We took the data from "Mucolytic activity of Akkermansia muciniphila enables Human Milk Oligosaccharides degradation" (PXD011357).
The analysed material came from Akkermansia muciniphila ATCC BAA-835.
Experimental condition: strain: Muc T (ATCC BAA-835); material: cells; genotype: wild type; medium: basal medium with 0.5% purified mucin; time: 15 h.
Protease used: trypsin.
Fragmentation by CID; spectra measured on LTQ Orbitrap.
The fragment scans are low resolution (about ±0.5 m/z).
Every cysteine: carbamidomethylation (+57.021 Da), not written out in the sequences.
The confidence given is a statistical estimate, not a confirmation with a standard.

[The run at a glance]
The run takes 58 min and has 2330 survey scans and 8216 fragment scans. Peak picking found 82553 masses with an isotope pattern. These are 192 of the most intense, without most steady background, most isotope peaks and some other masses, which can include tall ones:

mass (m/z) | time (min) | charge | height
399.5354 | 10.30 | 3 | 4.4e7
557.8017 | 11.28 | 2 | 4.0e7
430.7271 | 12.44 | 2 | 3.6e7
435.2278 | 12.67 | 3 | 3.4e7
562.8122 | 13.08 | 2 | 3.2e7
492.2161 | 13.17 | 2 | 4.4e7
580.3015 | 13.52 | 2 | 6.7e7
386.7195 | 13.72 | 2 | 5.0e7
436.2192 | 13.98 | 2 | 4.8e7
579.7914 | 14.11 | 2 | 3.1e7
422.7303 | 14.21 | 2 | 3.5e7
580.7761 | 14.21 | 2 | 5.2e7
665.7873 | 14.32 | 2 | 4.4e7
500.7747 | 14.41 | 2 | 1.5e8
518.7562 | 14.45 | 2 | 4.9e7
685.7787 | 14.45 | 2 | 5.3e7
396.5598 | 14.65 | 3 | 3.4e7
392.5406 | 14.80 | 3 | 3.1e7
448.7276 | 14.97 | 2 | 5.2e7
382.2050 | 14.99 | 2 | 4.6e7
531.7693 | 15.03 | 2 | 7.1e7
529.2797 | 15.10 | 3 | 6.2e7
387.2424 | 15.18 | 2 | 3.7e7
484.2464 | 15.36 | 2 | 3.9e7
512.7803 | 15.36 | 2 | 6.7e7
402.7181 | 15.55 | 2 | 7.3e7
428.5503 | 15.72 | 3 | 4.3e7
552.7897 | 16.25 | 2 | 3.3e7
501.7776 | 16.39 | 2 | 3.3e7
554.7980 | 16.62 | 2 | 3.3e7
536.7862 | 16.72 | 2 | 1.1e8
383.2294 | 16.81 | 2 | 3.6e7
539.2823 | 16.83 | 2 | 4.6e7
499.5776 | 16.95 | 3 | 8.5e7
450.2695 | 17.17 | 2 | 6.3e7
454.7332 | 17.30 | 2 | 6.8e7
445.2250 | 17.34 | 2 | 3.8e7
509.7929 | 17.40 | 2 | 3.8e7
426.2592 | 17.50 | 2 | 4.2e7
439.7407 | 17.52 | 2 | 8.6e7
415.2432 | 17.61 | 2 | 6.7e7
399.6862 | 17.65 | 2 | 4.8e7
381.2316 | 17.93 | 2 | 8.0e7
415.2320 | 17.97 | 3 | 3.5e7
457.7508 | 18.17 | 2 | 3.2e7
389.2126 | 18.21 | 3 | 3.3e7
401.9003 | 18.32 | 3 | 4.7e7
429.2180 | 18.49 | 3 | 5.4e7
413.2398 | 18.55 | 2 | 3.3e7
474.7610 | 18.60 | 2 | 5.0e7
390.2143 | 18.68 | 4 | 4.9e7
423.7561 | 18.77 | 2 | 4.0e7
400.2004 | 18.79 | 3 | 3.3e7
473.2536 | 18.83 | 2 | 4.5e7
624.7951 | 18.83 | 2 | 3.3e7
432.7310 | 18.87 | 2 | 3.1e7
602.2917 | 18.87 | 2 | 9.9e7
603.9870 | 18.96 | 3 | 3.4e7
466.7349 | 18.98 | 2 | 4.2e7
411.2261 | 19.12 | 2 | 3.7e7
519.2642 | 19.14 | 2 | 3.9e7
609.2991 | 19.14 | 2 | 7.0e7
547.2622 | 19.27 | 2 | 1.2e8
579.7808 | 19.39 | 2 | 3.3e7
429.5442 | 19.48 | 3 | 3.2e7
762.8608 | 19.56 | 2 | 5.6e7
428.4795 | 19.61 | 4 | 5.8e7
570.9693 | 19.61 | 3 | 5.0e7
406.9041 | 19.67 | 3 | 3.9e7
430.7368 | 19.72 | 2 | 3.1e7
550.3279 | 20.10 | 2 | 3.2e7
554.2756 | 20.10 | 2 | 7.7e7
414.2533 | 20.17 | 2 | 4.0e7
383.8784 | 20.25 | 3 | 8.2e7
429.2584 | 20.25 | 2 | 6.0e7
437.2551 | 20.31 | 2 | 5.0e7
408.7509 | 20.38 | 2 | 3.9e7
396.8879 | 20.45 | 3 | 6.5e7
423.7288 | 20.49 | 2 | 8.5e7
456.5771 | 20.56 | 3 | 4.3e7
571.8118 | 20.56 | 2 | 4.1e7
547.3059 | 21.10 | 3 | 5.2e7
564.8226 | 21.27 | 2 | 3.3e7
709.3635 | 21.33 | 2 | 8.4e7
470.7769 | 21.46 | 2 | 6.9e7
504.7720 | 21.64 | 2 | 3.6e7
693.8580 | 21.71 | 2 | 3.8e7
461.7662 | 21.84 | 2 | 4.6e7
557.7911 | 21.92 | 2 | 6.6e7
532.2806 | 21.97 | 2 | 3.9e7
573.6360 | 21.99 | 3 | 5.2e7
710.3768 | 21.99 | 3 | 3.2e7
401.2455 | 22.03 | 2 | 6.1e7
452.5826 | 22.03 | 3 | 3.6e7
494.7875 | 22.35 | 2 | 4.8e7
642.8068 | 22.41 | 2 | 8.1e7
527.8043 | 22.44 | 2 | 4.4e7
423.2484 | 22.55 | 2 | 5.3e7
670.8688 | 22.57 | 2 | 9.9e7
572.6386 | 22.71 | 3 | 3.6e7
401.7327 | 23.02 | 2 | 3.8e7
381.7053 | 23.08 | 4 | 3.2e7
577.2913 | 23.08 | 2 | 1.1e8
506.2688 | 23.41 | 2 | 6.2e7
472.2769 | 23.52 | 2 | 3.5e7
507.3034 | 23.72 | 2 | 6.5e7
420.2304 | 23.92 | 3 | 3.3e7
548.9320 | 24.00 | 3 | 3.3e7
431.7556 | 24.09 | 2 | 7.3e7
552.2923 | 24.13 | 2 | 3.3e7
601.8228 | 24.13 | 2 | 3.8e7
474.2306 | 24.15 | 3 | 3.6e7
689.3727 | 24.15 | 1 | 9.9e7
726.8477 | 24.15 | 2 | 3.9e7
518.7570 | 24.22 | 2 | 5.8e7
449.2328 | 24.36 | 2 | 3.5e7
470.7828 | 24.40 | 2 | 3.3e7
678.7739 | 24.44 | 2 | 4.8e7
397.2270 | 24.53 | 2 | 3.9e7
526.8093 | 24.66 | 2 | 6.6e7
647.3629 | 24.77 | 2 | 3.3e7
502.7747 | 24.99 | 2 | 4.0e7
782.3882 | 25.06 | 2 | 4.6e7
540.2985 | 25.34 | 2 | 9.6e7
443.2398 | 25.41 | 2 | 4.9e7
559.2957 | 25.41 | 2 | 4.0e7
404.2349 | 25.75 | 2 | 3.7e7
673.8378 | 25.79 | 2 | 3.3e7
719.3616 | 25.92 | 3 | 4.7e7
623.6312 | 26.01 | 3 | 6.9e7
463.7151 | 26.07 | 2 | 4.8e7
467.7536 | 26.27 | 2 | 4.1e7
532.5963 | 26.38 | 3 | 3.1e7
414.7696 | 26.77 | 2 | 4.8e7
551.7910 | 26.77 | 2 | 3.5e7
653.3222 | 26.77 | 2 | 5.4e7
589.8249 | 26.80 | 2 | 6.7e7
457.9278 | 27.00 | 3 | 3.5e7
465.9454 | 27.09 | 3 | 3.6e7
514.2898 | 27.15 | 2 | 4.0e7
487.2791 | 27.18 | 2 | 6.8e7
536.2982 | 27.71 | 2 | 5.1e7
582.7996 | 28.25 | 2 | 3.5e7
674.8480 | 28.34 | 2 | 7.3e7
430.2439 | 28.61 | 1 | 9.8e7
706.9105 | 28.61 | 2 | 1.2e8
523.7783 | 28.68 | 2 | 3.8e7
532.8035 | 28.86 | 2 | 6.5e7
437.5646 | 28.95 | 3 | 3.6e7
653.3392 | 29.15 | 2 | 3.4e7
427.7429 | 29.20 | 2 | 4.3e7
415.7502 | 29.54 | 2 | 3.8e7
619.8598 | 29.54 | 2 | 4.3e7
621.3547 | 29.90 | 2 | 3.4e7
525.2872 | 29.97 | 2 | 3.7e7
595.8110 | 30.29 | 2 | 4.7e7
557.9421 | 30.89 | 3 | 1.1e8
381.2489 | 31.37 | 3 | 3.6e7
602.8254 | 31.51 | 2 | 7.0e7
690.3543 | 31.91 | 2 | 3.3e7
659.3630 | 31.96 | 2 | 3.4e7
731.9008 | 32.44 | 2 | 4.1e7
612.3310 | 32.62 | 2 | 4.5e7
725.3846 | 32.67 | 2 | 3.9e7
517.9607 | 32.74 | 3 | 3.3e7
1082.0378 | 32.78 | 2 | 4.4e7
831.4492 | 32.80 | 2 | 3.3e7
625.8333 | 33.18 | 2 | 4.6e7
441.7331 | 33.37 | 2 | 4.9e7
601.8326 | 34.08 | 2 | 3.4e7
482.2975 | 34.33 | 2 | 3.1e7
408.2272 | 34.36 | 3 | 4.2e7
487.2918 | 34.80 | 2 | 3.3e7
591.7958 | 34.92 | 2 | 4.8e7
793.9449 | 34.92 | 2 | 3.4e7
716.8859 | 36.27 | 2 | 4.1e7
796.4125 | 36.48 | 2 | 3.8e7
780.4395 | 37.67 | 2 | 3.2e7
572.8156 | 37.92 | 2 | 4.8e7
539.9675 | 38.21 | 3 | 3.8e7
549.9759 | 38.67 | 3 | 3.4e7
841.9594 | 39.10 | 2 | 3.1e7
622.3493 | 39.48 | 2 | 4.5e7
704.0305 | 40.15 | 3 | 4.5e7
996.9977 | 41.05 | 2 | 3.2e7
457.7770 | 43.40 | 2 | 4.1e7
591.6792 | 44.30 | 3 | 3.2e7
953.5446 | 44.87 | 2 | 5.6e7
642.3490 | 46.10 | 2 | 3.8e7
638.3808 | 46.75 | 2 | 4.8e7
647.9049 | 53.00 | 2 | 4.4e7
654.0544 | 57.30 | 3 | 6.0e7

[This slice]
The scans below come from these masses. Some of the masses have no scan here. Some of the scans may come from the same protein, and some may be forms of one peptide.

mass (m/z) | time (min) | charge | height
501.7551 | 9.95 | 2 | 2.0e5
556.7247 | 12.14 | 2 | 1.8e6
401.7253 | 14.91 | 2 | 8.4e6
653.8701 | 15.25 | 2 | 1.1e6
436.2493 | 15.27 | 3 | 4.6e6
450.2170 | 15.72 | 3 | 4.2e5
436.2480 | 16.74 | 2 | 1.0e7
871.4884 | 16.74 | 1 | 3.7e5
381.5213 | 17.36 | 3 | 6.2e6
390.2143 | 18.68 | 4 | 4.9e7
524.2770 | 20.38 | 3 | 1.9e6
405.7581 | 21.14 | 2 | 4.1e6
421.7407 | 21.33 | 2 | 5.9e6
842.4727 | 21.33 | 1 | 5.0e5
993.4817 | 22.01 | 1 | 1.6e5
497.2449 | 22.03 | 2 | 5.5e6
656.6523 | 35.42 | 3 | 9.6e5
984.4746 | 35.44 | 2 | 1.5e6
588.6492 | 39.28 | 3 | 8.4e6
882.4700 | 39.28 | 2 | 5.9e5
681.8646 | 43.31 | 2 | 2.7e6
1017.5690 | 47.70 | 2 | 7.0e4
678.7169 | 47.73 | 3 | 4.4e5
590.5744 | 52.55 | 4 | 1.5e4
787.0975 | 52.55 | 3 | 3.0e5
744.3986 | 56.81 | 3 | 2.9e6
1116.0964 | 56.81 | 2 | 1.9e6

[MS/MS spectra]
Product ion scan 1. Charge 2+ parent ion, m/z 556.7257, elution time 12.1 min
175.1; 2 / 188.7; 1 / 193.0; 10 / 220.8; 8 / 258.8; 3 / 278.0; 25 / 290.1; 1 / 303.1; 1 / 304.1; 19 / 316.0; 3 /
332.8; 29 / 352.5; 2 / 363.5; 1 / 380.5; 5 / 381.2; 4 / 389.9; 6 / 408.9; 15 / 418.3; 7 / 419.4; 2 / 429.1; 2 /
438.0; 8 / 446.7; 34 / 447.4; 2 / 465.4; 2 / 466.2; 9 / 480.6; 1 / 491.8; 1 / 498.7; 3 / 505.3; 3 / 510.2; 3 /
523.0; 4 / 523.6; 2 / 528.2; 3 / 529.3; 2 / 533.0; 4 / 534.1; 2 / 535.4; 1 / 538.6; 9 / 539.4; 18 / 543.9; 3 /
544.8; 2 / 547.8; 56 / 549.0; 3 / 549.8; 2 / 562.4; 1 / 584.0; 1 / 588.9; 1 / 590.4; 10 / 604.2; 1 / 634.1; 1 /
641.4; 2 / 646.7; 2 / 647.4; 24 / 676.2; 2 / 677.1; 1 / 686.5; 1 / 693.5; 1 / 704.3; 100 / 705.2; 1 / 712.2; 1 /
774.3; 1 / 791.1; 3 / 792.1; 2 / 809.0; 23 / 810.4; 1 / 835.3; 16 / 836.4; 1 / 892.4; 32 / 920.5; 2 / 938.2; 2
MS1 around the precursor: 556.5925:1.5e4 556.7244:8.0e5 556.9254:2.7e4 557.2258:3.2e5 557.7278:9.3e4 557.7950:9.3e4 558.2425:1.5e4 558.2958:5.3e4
Peak identities:
- 304.1: y2
- 533.0: y4
- 590.4: y5
- 647.4: y6
- 704.3: y7
- 352.5: y7++
- 835.3: y8
- 418.3: y8++
- 892.4: y9
- 446.7: y9++
- 528.2: y10++
- 220.8: b2
- 278.0: b3
- 408.9: b4
- 466.2: b5
- 523.0: b6
- 809.0: b9
- 938.2: b10
- 505.3: b6-H2O
- 791.1: b9-H2O
- 193.0: a2
- 381.2: a4
- 547.8: parent-H2O++
- 534.1: y4 13C
- 705.2: y7 13C
- 836.4: y8 13C
Plausible peptides:
1. GYGMGGGNDER (prob. 99%)
From: ATP-dependent zinc metalloprotease FtsH (ftsH, B2UMY1)

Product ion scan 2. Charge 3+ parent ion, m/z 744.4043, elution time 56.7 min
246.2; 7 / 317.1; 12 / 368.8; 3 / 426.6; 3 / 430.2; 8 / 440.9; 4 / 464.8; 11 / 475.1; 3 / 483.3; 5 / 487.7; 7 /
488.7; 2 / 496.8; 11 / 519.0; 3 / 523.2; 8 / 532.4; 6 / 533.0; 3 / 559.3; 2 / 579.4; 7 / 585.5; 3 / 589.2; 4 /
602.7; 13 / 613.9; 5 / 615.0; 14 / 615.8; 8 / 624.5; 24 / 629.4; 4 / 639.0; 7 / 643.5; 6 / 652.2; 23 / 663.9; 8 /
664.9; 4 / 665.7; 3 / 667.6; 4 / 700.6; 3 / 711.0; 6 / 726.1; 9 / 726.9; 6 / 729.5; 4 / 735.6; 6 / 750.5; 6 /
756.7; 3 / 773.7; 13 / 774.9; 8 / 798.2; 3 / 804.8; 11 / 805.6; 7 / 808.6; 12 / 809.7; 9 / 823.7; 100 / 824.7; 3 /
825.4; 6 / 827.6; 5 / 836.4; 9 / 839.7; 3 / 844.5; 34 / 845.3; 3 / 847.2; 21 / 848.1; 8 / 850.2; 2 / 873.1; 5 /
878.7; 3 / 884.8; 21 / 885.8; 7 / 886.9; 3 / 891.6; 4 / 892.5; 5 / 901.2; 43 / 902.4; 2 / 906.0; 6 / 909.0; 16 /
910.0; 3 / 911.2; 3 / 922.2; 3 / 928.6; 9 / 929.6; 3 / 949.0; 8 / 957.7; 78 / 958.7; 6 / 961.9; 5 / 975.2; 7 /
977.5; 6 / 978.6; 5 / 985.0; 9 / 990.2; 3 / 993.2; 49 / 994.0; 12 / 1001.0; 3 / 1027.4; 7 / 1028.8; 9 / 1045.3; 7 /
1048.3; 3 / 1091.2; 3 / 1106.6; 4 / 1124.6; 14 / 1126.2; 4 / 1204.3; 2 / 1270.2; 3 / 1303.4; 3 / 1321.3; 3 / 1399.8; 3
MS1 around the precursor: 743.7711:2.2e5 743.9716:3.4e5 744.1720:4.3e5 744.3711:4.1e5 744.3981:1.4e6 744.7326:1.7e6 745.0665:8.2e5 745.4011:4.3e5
Peak identities:
- 317.1: y3
- 430.2: y4
- 928.6: y9
- 464.8: y9++
- 1027.4: y10
- 891.6: y18++
- 977.5: b11
- 602.7: b13++
- 652.2: b14++
- 773.7: b16++
- 844.5: b18++
- 901.2: b19++
- 957.7: b20++
- 993.2: b21++ or y20++
- 929.6: y9 13C
- 978.6: b11 13C
Plausible peptides:
1. GTSGFSGAQLANLVNEAALLAAR (prob. 90%)
From: ATP-dependent zinc metalloprotease FtsH (ftsH, B2UMY1)

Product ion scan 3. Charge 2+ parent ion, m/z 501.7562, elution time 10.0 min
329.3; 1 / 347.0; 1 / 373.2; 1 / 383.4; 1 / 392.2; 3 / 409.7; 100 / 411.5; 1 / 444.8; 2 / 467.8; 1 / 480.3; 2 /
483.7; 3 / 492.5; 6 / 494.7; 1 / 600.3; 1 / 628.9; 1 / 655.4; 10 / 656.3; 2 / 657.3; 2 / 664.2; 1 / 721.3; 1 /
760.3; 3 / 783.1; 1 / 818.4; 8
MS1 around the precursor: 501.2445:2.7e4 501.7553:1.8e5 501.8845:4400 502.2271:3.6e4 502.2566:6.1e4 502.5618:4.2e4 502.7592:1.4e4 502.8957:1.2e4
Peak identities:
- 818.4: y8
- 409.7: y8++
- 392.2: b5-H2O
- 492.5: parent-H2O++
Plausible peptides:
1. LAPGAEM(ox)AAR (prob. 90%)
From: AMP-dependent synthetase and ligase (Amuc_1720, B2UMI2)

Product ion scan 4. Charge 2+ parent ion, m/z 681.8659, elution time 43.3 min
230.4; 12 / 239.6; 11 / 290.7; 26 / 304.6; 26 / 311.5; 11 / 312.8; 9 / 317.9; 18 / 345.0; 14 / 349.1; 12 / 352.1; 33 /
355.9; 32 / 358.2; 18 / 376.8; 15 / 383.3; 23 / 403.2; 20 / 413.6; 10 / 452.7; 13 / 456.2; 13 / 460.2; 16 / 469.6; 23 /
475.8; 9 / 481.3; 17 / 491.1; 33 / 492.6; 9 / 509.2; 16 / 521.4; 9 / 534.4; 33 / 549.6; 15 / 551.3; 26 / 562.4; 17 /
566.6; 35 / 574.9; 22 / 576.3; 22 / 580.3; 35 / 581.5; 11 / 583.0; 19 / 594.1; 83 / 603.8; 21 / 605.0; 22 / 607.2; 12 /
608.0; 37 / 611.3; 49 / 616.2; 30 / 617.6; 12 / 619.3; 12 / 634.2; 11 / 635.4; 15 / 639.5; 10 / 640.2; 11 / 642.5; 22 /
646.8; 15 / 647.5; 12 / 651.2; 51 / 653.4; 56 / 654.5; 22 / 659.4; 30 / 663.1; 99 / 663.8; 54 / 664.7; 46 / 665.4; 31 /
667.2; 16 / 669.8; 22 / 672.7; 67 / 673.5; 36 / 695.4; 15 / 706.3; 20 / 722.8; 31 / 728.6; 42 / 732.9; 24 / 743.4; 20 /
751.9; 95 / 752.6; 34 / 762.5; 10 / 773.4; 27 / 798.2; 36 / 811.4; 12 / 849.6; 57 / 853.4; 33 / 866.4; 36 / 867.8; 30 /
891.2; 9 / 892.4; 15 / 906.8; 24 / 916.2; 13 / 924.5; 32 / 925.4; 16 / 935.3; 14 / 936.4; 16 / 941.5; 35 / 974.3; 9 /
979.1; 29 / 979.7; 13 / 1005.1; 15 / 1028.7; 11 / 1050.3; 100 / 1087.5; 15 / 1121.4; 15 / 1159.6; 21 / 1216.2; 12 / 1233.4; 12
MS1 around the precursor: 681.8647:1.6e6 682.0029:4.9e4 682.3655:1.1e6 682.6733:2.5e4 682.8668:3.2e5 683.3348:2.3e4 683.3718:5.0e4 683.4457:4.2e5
Peak identities:
- 695.4: y6
- 752.6: y7
- 376.8: y7++
- 1050.3: y10
- 653.4: y13++
- 611.3: b7
- 941.5: b10
- 1159.6: b12
- 481.3: b6-NH3
- 811.4: b9-NH3
- 672.7: parent-H2O++
Plausible peptides:
1. GAAIANLGCLFAGK (prob. 98%)
From: AMP-dependent synthetase and ligase (Amuc_1720, B2UMI2)

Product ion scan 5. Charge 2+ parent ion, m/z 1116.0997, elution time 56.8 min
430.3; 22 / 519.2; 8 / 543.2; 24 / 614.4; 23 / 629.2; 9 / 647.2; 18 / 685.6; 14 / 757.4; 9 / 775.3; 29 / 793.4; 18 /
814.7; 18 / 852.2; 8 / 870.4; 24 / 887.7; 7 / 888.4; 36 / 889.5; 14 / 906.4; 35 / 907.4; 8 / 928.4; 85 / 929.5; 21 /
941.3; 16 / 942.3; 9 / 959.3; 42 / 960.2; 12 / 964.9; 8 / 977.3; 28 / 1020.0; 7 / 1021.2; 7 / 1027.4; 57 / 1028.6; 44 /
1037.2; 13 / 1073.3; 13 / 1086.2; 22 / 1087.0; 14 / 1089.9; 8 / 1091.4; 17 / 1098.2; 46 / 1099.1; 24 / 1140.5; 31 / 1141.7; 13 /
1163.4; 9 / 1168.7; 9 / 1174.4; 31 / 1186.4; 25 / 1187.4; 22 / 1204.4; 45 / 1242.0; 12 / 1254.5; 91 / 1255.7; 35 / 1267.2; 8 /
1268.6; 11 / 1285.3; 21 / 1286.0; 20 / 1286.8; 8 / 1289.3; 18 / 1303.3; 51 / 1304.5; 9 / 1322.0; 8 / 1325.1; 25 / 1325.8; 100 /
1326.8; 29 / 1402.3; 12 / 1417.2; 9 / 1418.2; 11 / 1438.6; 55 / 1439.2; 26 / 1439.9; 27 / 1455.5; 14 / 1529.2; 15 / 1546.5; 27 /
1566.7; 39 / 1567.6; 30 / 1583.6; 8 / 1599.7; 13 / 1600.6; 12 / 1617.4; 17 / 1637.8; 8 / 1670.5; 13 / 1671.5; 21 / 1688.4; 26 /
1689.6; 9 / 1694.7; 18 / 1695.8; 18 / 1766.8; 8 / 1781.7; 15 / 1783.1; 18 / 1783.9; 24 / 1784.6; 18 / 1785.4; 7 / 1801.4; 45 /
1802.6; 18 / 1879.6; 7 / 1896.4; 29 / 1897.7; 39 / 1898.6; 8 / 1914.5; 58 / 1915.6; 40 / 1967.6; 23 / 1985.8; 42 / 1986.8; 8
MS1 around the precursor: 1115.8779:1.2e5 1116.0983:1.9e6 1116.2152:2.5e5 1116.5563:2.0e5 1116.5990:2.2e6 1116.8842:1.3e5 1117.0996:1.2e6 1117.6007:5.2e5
The same neutral mass as scan 2, in a different charge state and at about the same time. The peaks in common include that scan's b11, y4, y9 and y10.
Peak identities:
- 430.3: y4
- 543.2: y5
- 614.4: y6
- 928.4: y9
- 1027.4: y10
- 1140.5: y11
- 1254.5: y12
- 1325.8: y13
- 1438.6: y14
- 1566.7: y15
- 1637.8: y16
- 1694.7: y17
- 1781.7: y18
- 964.9: y19++
- 793.4: b9
- 906.4: b10
- 977.3: b11
- 1091.4: b12
- 1204.4: b13
- 1303.3: b14
- 1546.5: b16
- 519.2: b6-H2O
- 647.2: b8-H2O
- 959.3: b11-H2O
- 1073.3: b12-H2O
- 1186.4: b13-H2O
- 1599.7: b17-H2O
- 1670.5: b18-H2O
- 1784.6: b19-NH3
- 1985.8: y20 or b21
- 907.4: b10 13C
- 929.5: y9 13C
- 1028.6: y10 13C
- 1141.7: y11 13C
- 1255.7: y12 13C
- 1304.5: b14 13C
- 1326.8: y13 13C
- 1567.6: y15 13C
- 1695.8: y17 13C
- 1785.4: b19-NH3 13C
Plausible peptides:
1. GTSGFSGAQLANLVNEAALLAAR (prob. 99%)
From: ATP-dependent zinc metalloprotease FtsH (ftsH, B2UMY1)

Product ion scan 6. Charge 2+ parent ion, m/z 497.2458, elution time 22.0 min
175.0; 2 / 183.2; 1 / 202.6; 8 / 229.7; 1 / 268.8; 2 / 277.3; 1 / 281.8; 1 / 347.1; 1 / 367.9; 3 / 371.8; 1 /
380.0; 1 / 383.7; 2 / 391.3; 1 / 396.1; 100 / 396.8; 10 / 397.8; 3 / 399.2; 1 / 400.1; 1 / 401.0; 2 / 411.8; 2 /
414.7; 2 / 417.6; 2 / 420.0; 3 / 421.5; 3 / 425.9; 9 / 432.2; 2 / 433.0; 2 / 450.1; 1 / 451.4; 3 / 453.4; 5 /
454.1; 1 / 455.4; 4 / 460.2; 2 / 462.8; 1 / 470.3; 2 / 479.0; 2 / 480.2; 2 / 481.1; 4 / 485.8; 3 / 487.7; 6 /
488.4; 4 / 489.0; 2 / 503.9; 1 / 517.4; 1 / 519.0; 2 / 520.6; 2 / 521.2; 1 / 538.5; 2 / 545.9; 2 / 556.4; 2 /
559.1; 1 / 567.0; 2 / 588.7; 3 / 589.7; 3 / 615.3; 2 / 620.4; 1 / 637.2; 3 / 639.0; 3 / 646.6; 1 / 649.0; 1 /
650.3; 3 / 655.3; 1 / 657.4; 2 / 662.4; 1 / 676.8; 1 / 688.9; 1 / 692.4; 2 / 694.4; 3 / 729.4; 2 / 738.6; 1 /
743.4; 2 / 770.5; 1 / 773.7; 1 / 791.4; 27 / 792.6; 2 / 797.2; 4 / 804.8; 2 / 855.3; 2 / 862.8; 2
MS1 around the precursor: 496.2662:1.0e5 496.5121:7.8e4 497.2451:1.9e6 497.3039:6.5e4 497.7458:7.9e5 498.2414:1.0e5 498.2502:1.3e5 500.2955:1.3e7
Peak identities:
- 451.4: y3
- 637.2: y5
- 694.4: y6
- 791.4: y7
- 396.1: y7++
- 488.4: parent-H2O++
- 792.6: y7 13C
Plausible peptides:
1. MAPGVSFER (prob. 99%)
From: ATP-dependent zinc metalloprotease FtsH (ftsH, B2UMY1)

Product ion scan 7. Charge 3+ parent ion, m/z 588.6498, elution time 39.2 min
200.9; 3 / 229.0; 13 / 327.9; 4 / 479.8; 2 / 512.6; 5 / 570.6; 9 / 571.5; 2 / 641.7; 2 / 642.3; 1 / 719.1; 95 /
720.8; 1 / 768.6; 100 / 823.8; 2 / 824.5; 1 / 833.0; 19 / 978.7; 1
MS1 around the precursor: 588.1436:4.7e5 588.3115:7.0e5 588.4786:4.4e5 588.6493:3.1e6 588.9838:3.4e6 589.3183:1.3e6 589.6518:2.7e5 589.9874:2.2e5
Peak identities:
- 719.1: y12++
- 768.6: y13++
- 512.6: y13+++
- 833.0: y14++
- 229.0: b2
- 327.9: b3
- 200.9: a2
Plausible peptides:
1. VEVPFTLEFQGDRVK (prob. 90%)
From: ATP-dependent zinc metalloprotease FtsH (ftsH, B2UMY1)

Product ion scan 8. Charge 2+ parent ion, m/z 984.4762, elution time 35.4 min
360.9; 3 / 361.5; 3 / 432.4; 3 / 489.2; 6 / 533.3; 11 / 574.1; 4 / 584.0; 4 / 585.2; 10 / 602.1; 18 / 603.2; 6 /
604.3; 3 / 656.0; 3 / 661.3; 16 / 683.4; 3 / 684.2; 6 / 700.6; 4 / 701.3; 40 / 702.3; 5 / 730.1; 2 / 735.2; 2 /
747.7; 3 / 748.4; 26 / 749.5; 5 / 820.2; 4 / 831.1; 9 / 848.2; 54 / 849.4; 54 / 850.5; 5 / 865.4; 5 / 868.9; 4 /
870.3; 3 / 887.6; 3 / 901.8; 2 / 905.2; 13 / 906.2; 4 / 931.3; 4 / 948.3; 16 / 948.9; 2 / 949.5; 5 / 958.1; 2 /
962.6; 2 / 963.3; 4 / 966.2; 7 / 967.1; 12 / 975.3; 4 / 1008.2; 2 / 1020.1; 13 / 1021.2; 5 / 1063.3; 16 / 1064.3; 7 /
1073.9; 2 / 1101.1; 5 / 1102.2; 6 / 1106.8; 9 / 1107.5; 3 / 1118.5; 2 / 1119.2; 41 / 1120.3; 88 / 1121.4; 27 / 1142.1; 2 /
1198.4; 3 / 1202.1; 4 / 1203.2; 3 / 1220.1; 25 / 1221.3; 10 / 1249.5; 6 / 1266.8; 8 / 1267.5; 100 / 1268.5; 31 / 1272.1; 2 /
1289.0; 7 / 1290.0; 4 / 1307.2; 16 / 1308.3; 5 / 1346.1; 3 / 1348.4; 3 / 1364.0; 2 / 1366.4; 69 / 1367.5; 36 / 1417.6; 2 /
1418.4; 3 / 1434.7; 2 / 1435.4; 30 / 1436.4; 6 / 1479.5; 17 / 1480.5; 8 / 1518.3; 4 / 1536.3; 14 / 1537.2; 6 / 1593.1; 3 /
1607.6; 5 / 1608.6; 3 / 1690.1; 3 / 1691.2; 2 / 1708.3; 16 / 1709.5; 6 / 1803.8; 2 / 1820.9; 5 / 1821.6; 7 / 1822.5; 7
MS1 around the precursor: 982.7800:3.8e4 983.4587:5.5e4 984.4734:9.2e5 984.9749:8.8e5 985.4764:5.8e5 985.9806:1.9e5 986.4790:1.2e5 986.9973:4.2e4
Peak identities:
- 533.3: y5
- 661.3: y7
- 748.4: y8
- 849.4: y9
- 948.3: y10
- 1063.3: y11
- 1120.3: y12
- 1267.5: y13
- 1366.4: y14
- 1479.5: y15
- 1607.6: y16
- 360.9: b3
- 602.1: b5
- 701.3: b6
- 848.2: b7
- 905.2: b8
- 1020.1: b9
- 1119.2: b10
- 1220.1: b11
- 1307.2: b12
- 1435.4: b14
- 1536.3: b15
- 1708.3: b17
- 1821.6: b18
- 730.1: y8-H2O
- 931.3: y10-NH3
- 1249.5: y13-H2O
- 1348.4: y14-H2O
- 584.0: b5-H2O
- 585.2: b5-NH3
- 831.1: b7-NH3
- 1417.6: b14-H2O
- 1418.4: b14-NH3
- 1518.3: b15-H2O
- 1803.8: b18-H2O
- 574.1: a5
- 820.2: a7
- 975.3: parent-H2O++
- 603.2: b5 13C
- 702.3: b6 13C
- 749.5: y8 13C
- 850.5: y9 13C
- 906.2: b8 13C
- 1021.2: b9 13C
- 1064.3: y11 13C
- 1121.4: y12 13C
- 1268.5: y13 13C
- 1308.3: b12 13C
- 1367.5: y14 13C
- 1436.4: b14 13C
- 1480.5: y15 13C
- 1537.2: b15 13C
- 1608.6: y16 13C
- 1822.5: b18 13C
Plausible peptides:
1. CAEQIVFGDVTSGATGDIK (prob. 99%)
From: ATP-dependent zinc metalloprotease FtsH (ftsH, B2UMY1)

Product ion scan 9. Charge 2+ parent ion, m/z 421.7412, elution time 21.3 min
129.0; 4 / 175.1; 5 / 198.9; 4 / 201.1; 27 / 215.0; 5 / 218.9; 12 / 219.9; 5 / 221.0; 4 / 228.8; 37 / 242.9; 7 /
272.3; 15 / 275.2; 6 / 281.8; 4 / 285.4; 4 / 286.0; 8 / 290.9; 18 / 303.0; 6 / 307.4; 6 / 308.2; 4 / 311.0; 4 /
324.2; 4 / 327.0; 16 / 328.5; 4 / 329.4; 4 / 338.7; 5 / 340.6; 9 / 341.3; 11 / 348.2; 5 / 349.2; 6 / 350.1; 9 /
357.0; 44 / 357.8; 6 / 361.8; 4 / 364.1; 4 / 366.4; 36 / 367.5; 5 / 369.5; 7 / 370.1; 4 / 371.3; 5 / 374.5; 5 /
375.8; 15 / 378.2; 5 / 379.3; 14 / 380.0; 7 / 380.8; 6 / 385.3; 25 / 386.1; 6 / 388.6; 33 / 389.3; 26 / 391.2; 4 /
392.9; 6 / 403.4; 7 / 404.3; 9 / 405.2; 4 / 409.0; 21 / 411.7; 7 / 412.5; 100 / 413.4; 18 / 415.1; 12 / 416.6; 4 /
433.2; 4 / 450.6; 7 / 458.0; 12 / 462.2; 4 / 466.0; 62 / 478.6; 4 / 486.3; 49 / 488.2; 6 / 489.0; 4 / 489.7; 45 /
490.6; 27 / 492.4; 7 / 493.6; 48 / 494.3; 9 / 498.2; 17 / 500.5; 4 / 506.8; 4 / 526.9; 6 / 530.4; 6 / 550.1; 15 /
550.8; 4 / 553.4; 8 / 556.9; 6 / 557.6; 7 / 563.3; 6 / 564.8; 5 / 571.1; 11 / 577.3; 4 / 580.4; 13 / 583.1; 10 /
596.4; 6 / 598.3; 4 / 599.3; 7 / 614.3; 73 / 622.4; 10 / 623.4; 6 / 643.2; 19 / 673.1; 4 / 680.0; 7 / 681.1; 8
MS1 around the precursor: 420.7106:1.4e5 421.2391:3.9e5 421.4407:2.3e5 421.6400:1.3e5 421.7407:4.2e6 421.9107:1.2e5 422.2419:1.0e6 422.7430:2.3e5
Peak identities:
- 175.1: y1
- 272.3: y2
- 385.3: y3
- 486.3: y4
- 614.3: y6
- 286.0: b3
- 357.0: b4
- 571.1: b6
- 596.4: y6-H2O
- 201.1: a2
- 412.5: parent-H2O++
- 357.8: b4 13C
- 386.1: y3 13C
Plausible peptides:
1. DLGATIPR (prob. 99%)
From: ATP-dependent zinc metalloprotease FtsH (ftsH, B2UMY1)

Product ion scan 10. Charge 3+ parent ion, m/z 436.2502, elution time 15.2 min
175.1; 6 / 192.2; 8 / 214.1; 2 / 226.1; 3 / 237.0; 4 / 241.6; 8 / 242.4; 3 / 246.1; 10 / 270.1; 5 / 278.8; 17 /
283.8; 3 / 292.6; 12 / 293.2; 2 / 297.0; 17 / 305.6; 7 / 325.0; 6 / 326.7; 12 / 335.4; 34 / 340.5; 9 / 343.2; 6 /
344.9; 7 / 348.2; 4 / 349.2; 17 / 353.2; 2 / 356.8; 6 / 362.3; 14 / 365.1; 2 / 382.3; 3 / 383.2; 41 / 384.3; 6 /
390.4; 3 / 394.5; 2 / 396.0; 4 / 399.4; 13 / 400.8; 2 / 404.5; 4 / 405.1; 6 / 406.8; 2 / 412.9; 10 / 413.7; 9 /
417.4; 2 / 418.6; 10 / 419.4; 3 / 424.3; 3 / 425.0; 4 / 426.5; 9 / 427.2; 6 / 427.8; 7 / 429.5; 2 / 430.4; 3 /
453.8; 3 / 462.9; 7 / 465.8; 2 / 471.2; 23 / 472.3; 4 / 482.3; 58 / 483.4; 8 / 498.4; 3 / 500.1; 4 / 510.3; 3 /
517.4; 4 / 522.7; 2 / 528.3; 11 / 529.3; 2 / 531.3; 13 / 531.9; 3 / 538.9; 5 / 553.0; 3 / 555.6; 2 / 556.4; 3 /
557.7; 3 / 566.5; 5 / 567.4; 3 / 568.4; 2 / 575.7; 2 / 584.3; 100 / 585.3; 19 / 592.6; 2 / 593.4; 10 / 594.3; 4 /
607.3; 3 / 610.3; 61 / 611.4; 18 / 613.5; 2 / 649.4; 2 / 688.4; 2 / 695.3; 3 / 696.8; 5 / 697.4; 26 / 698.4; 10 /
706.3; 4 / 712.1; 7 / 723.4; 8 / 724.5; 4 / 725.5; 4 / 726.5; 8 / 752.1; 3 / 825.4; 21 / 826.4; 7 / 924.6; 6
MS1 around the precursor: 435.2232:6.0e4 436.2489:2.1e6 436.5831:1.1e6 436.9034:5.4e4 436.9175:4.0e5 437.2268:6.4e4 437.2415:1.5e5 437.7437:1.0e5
Peak identities:
- 175.1: y1
- 246.1: y2
- 383.2: y3
- 192.2: y3++
- 482.3: y4
- 610.3: y5
- 723.4: y6
- 362.3: y6++
- 418.6: y7++
- 214.1: b2
- 343.2: b3
- 471.2: b4
- 584.3: b5
- 292.6: b5++
- 697.4: b6
- 349.2: b6++
- 825.4: b7
- 924.6: b8
- 531.3: b9++
- 384.3: y3 13C
- 472.3: b4 13C
- 483.4: y4 13C
- 585.3: b5 13C
- 611.4: y5 13C
- 698.4: b6 13C
- 724.5: y6 13C
- 826.4: b7 13C
Plausible peptides:
1. GREQILQVHAR (prob. 99%)
From: ATP-dependent zinc metalloprotease FtsH (ftsH, B2UMY1)

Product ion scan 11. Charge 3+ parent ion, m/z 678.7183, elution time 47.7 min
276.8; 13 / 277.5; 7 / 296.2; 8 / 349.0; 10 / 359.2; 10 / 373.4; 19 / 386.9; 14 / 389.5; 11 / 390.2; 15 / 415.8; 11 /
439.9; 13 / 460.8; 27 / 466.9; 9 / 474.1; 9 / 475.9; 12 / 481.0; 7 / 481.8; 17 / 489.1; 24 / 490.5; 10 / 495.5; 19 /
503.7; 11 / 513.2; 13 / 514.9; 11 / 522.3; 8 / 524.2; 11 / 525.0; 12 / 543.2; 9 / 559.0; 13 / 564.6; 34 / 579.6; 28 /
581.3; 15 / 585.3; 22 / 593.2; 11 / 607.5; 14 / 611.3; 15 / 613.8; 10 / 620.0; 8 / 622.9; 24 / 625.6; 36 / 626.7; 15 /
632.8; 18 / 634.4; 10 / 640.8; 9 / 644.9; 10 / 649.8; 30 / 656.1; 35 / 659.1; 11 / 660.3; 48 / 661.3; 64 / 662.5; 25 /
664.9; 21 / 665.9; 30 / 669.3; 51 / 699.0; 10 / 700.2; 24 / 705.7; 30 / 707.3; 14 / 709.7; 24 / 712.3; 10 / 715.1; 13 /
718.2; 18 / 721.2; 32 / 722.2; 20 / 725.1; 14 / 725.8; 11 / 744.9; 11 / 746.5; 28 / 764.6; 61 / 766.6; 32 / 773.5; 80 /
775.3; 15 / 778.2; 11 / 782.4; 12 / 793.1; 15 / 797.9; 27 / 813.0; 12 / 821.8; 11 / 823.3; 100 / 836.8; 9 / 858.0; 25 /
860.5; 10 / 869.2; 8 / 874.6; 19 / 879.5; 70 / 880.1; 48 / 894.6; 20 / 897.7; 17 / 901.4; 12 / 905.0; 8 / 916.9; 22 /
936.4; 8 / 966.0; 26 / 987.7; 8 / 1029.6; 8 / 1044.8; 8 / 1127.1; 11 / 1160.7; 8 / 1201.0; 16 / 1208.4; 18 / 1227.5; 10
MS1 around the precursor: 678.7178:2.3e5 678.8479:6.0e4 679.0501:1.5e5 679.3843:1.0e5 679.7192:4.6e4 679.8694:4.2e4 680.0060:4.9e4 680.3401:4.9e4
Peak identities:
- 593.2: y5
- 524.2: y9++
- 1160.7: y10
- 644.9: y11++
- 709.7: y12++
- 744.9: y13++
- 773.5: y14++
- 823.3: y15++
- 879.5: y16++
- 390.2: b3
- 746.5: b7
- 874.6: b8
- 987.7: b9
- 607.5: b11++
- 664.9: b12++
- 721.2: b13++
- 1029.6: y9-H2O
- 656.1: b12-H2O++
- 764.6: y14-H2O++ or b14++
Plausible peptides:
1. YLIVGAEKLPEDLSIAFR (prob. 99%)
From: AMP-dependent synthetase and ligase (Amuc_1720, B2UMI2)

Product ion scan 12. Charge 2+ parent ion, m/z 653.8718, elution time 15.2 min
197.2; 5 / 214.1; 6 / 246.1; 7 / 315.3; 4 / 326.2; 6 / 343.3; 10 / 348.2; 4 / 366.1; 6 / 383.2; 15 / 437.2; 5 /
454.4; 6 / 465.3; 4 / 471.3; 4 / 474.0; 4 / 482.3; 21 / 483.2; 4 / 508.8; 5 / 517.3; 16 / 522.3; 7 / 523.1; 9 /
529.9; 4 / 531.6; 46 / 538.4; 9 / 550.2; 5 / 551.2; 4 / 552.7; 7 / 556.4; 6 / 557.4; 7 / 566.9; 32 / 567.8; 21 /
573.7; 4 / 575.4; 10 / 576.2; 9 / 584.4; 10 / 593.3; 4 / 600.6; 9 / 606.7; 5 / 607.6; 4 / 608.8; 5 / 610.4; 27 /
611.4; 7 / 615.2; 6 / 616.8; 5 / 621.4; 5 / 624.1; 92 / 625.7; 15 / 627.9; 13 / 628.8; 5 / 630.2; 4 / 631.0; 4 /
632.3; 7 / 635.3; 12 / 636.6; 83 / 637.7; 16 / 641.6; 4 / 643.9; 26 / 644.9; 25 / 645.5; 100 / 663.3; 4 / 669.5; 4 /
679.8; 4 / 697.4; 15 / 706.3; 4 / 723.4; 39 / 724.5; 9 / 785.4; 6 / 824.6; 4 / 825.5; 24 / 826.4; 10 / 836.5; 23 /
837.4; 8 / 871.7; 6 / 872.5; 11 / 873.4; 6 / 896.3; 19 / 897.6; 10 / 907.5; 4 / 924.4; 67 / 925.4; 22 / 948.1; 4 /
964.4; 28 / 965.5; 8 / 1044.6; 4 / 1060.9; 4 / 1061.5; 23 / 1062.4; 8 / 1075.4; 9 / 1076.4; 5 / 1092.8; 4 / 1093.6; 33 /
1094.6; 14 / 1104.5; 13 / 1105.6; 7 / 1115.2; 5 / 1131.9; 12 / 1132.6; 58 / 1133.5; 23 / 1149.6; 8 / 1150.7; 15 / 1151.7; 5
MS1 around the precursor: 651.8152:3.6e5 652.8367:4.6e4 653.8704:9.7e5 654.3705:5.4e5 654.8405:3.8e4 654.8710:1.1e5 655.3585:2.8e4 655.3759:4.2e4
Same neutral mass as scan 10, in a different charge state and at about the same time. Recurring here: that scan's b7, b8, b9++, y2, y3, y4, y5 and y6.
Peak identities:
- 246.1: y2
- 383.2: y3
- 482.3: y4
- 610.4: y5
- 723.4: y6
- 836.5: y7
- 1093.6: y9
- 214.1: b2
- 343.3: b3
- 471.3: b4
- 584.4: b5
- 697.4: b6
- 825.5: b7
- 924.4: b8
- 1061.5: b9
- 531.6: b9++
- 1132.6: b10
- 566.9: b10++
- 465.3: y4-NH3
- 593.3: y5-NH3
- 197.2: b2-NH3
- 326.2: b3-NH3
- 907.5: b8-NH3
- 1044.6: b9-NH3
- 483.2: y4 13C
- 611.4: y5 13C
- 724.5: y6 13C
- 826.4: b7 13C
- 837.4: y7 13C
- 925.4: b8 13C
- 1062.4: b9 13C
- 1094.6: y9 13C
- 1133.5: b10 13C
Plausible peptides:
1. GREQILQVHAR (prob. 99%)
From: ATP-dependent zinc metalloprotease FtsH (ftsH, B2UMY1)

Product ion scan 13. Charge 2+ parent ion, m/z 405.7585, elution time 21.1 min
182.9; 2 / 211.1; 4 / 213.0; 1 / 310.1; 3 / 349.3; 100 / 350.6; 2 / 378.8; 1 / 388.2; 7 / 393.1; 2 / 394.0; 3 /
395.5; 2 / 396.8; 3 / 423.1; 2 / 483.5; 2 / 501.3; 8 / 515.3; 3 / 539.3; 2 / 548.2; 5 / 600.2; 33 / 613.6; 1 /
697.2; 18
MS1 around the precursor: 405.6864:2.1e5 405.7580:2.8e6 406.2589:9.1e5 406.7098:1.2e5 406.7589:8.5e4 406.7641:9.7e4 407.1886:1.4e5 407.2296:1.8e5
Peak identities:
- 388.2: y4
- 501.3: y5
- 600.2: y6
- 697.2: y7
- 349.3: y7++
- 211.1: b2
- 310.1: b3
- 396.8: parent-H2O++
Plausible peptides:
1. IPVLPSGK (prob. 99%)
From: AMP-dependent synthetase and ligase (Amuc_1720, B2UMI2)

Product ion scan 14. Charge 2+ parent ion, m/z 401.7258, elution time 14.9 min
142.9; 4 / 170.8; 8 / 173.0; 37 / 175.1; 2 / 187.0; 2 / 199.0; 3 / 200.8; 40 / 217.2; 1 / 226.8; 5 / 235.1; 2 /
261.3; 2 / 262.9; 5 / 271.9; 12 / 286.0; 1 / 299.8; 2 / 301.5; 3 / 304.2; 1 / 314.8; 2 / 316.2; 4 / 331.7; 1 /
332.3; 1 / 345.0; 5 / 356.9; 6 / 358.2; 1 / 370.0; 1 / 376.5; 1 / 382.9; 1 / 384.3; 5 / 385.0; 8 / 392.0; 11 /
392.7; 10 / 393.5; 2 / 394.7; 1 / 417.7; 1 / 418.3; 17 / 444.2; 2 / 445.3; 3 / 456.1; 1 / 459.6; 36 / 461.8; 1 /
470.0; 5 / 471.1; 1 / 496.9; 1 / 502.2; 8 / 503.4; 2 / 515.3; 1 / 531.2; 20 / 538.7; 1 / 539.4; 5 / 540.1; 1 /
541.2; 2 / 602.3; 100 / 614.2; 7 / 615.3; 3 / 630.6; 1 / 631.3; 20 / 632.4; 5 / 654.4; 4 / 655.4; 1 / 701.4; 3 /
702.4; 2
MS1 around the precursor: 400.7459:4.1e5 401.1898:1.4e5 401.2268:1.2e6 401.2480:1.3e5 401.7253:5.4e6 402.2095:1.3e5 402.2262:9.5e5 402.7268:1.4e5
Peak identities:
- 418.3: y3
- 531.2: y4
- 602.3: y5
- 200.8: b2
- 271.9: b3
- 385.0: b4
- 173.0: a2
Plausible peptides:
1. SLAINER (prob. 98%)
From: ATP-dependent zinc metalloprotease FtsH (ftsH, B2UMY1)

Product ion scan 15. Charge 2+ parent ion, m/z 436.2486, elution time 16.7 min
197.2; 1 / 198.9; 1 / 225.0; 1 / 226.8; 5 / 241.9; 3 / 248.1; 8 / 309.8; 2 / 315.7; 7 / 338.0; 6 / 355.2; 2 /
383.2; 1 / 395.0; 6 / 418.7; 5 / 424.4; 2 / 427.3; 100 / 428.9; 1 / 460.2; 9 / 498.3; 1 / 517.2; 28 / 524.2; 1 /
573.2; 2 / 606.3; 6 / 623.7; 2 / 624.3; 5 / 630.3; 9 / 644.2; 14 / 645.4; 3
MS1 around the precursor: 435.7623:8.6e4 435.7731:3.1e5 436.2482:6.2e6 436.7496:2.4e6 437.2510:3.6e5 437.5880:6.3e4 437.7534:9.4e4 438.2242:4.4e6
Peak identities:
- 248.1: y2
- 460.2: y4
- 517.2: y5
- 630.3: y6
- 315.7: y6++
- 624.3: b6
- 606.3: b6-H2O
- 427.3: parent-H2O++
Plausible peptides:
1. QLLGPDTK (prob. 99%)
From: ATP-dependent zinc metalloprotease FtsH (ftsH, B2UMY1)

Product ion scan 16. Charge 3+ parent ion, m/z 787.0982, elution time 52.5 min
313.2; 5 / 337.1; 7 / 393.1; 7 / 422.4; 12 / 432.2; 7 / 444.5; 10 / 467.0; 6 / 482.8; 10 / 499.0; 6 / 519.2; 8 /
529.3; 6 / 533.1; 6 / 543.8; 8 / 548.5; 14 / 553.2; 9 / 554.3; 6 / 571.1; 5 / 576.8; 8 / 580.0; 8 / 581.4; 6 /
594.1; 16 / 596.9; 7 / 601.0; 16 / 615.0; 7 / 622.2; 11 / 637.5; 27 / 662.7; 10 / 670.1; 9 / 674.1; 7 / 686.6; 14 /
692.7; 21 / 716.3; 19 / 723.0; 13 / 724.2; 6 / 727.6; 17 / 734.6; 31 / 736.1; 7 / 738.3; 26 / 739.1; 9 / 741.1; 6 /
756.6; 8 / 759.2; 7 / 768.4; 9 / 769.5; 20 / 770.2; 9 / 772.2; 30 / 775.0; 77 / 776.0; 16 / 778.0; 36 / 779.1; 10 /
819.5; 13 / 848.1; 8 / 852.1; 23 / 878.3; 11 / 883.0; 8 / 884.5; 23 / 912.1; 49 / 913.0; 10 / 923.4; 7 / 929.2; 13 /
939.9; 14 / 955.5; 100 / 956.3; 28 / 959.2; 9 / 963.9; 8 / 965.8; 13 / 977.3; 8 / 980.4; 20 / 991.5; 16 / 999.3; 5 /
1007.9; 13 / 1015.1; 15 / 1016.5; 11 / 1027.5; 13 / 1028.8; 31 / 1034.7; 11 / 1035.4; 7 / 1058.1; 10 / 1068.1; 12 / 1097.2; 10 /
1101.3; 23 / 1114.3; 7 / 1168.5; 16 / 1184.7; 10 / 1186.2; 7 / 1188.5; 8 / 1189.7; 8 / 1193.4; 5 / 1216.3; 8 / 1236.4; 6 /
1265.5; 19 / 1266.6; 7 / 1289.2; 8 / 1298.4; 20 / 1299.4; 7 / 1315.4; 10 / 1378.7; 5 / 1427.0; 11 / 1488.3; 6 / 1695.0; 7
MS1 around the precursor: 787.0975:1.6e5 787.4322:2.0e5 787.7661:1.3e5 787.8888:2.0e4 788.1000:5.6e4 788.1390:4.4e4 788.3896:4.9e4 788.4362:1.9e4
Peak identities:
- 727.6: y14++
- 1695.0: y16
- 848.1: y16++
- 912.1: y18++
- 955.5: y19++
- 686.6: y20+++
- 1058.1: y21++
- 1101.3: y22++
- 734.6: y22+++
- 768.4: y23+++
- 977.3: b11
- 775.0: y15-H2O++
- 432.2: b5-H2O
- 519.2: b6-H2O
- 1028.8: b22++ or y20++
Plausible peptides:
1. GTSGFSGAQLANLVNEAALLAARK (prob. 90%)
From: ATP-dependent zinc metalloprotease FtsH (ftsH, B2UMY1)

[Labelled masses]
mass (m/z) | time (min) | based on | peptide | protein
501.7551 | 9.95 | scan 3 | LAPGAEM(ox)AAR | AMP-dependent synthetase and ligase (B2UMI2)
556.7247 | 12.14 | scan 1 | GYGMGGGNDER | ftsH
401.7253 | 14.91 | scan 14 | SLAINER | ftsH
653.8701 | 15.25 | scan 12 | GREQILQVHAR | ftsH
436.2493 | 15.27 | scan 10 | GREQILQVHAR | ftsH
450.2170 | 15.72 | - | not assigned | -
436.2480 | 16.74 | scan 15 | QLLGPDTK | ftsH
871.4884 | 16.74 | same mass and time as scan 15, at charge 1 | QLLGPDTK | ftsH
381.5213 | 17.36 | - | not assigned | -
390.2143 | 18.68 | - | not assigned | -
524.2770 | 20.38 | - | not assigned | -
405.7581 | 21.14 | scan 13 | IPVLPSGK | AMP-dependent synthetase and ligase (B2UMI2)
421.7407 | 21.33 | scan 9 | DLGATIPR | ftsH
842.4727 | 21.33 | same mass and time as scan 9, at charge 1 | DLGATIPR | ftsH
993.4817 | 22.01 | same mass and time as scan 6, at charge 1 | MAPGVSFER | ftsH
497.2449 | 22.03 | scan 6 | MAPGVSFER | ftsH
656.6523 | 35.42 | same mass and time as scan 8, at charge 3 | CAEQIVFGDVTSGATGDIK | ftsH
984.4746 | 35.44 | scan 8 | CAEQIVFGDVTSGATGDIK | ftsH
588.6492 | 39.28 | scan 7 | VEVPFTLEFQGDRVK | ftsH
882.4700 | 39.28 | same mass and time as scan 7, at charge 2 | VEVPFTLEFQGDRVK | ftsH
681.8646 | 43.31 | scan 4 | GAAIANLGCLFAGK | AMP-dependent synthetase and ligase (B2UMI2)
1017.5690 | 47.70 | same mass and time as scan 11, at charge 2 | YLIVGAEKLPEDLSIAFR | AMP-dependent synthetase and ligase (B2UMI2)
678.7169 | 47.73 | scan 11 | YLIVGAEKLPEDLSIAFR | AMP-dependent synthetase and ligase (B2UMI2)
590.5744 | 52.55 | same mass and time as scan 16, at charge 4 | GTSGFSGAQLANLVNEAALLAARK | ftsH
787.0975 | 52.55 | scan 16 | GTSGFSGAQLANLVNEAALLAARK | ftsH
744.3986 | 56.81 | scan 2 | GTSGFSGAQLANLVNEAALLAAR | ftsH
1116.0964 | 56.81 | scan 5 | GTSGFSGAQLANLVNEAALLAAR | ftsH

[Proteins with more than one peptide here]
- Scans 1, 2, 5, 6, 7, 8, 9, 10, 12, 14, 15 and 16: 10 peptides of ATP-dependent zinc metalloprotease FtsH (ftsH, B2UMY1). These scans cover residues 211-233, 320-327, 402-412, 467-477, 481-489, 493-516, 541-547 and 615-633 of its 812 residues.
- Scans 3, 4, 11 and 13: 4 peptides of AMP-dependent synthetase and ligase (Amuc_1720, B2UMI2). These scans cover residues 155-164, 246-259, 465-482 and 693-700 of its 720 residues.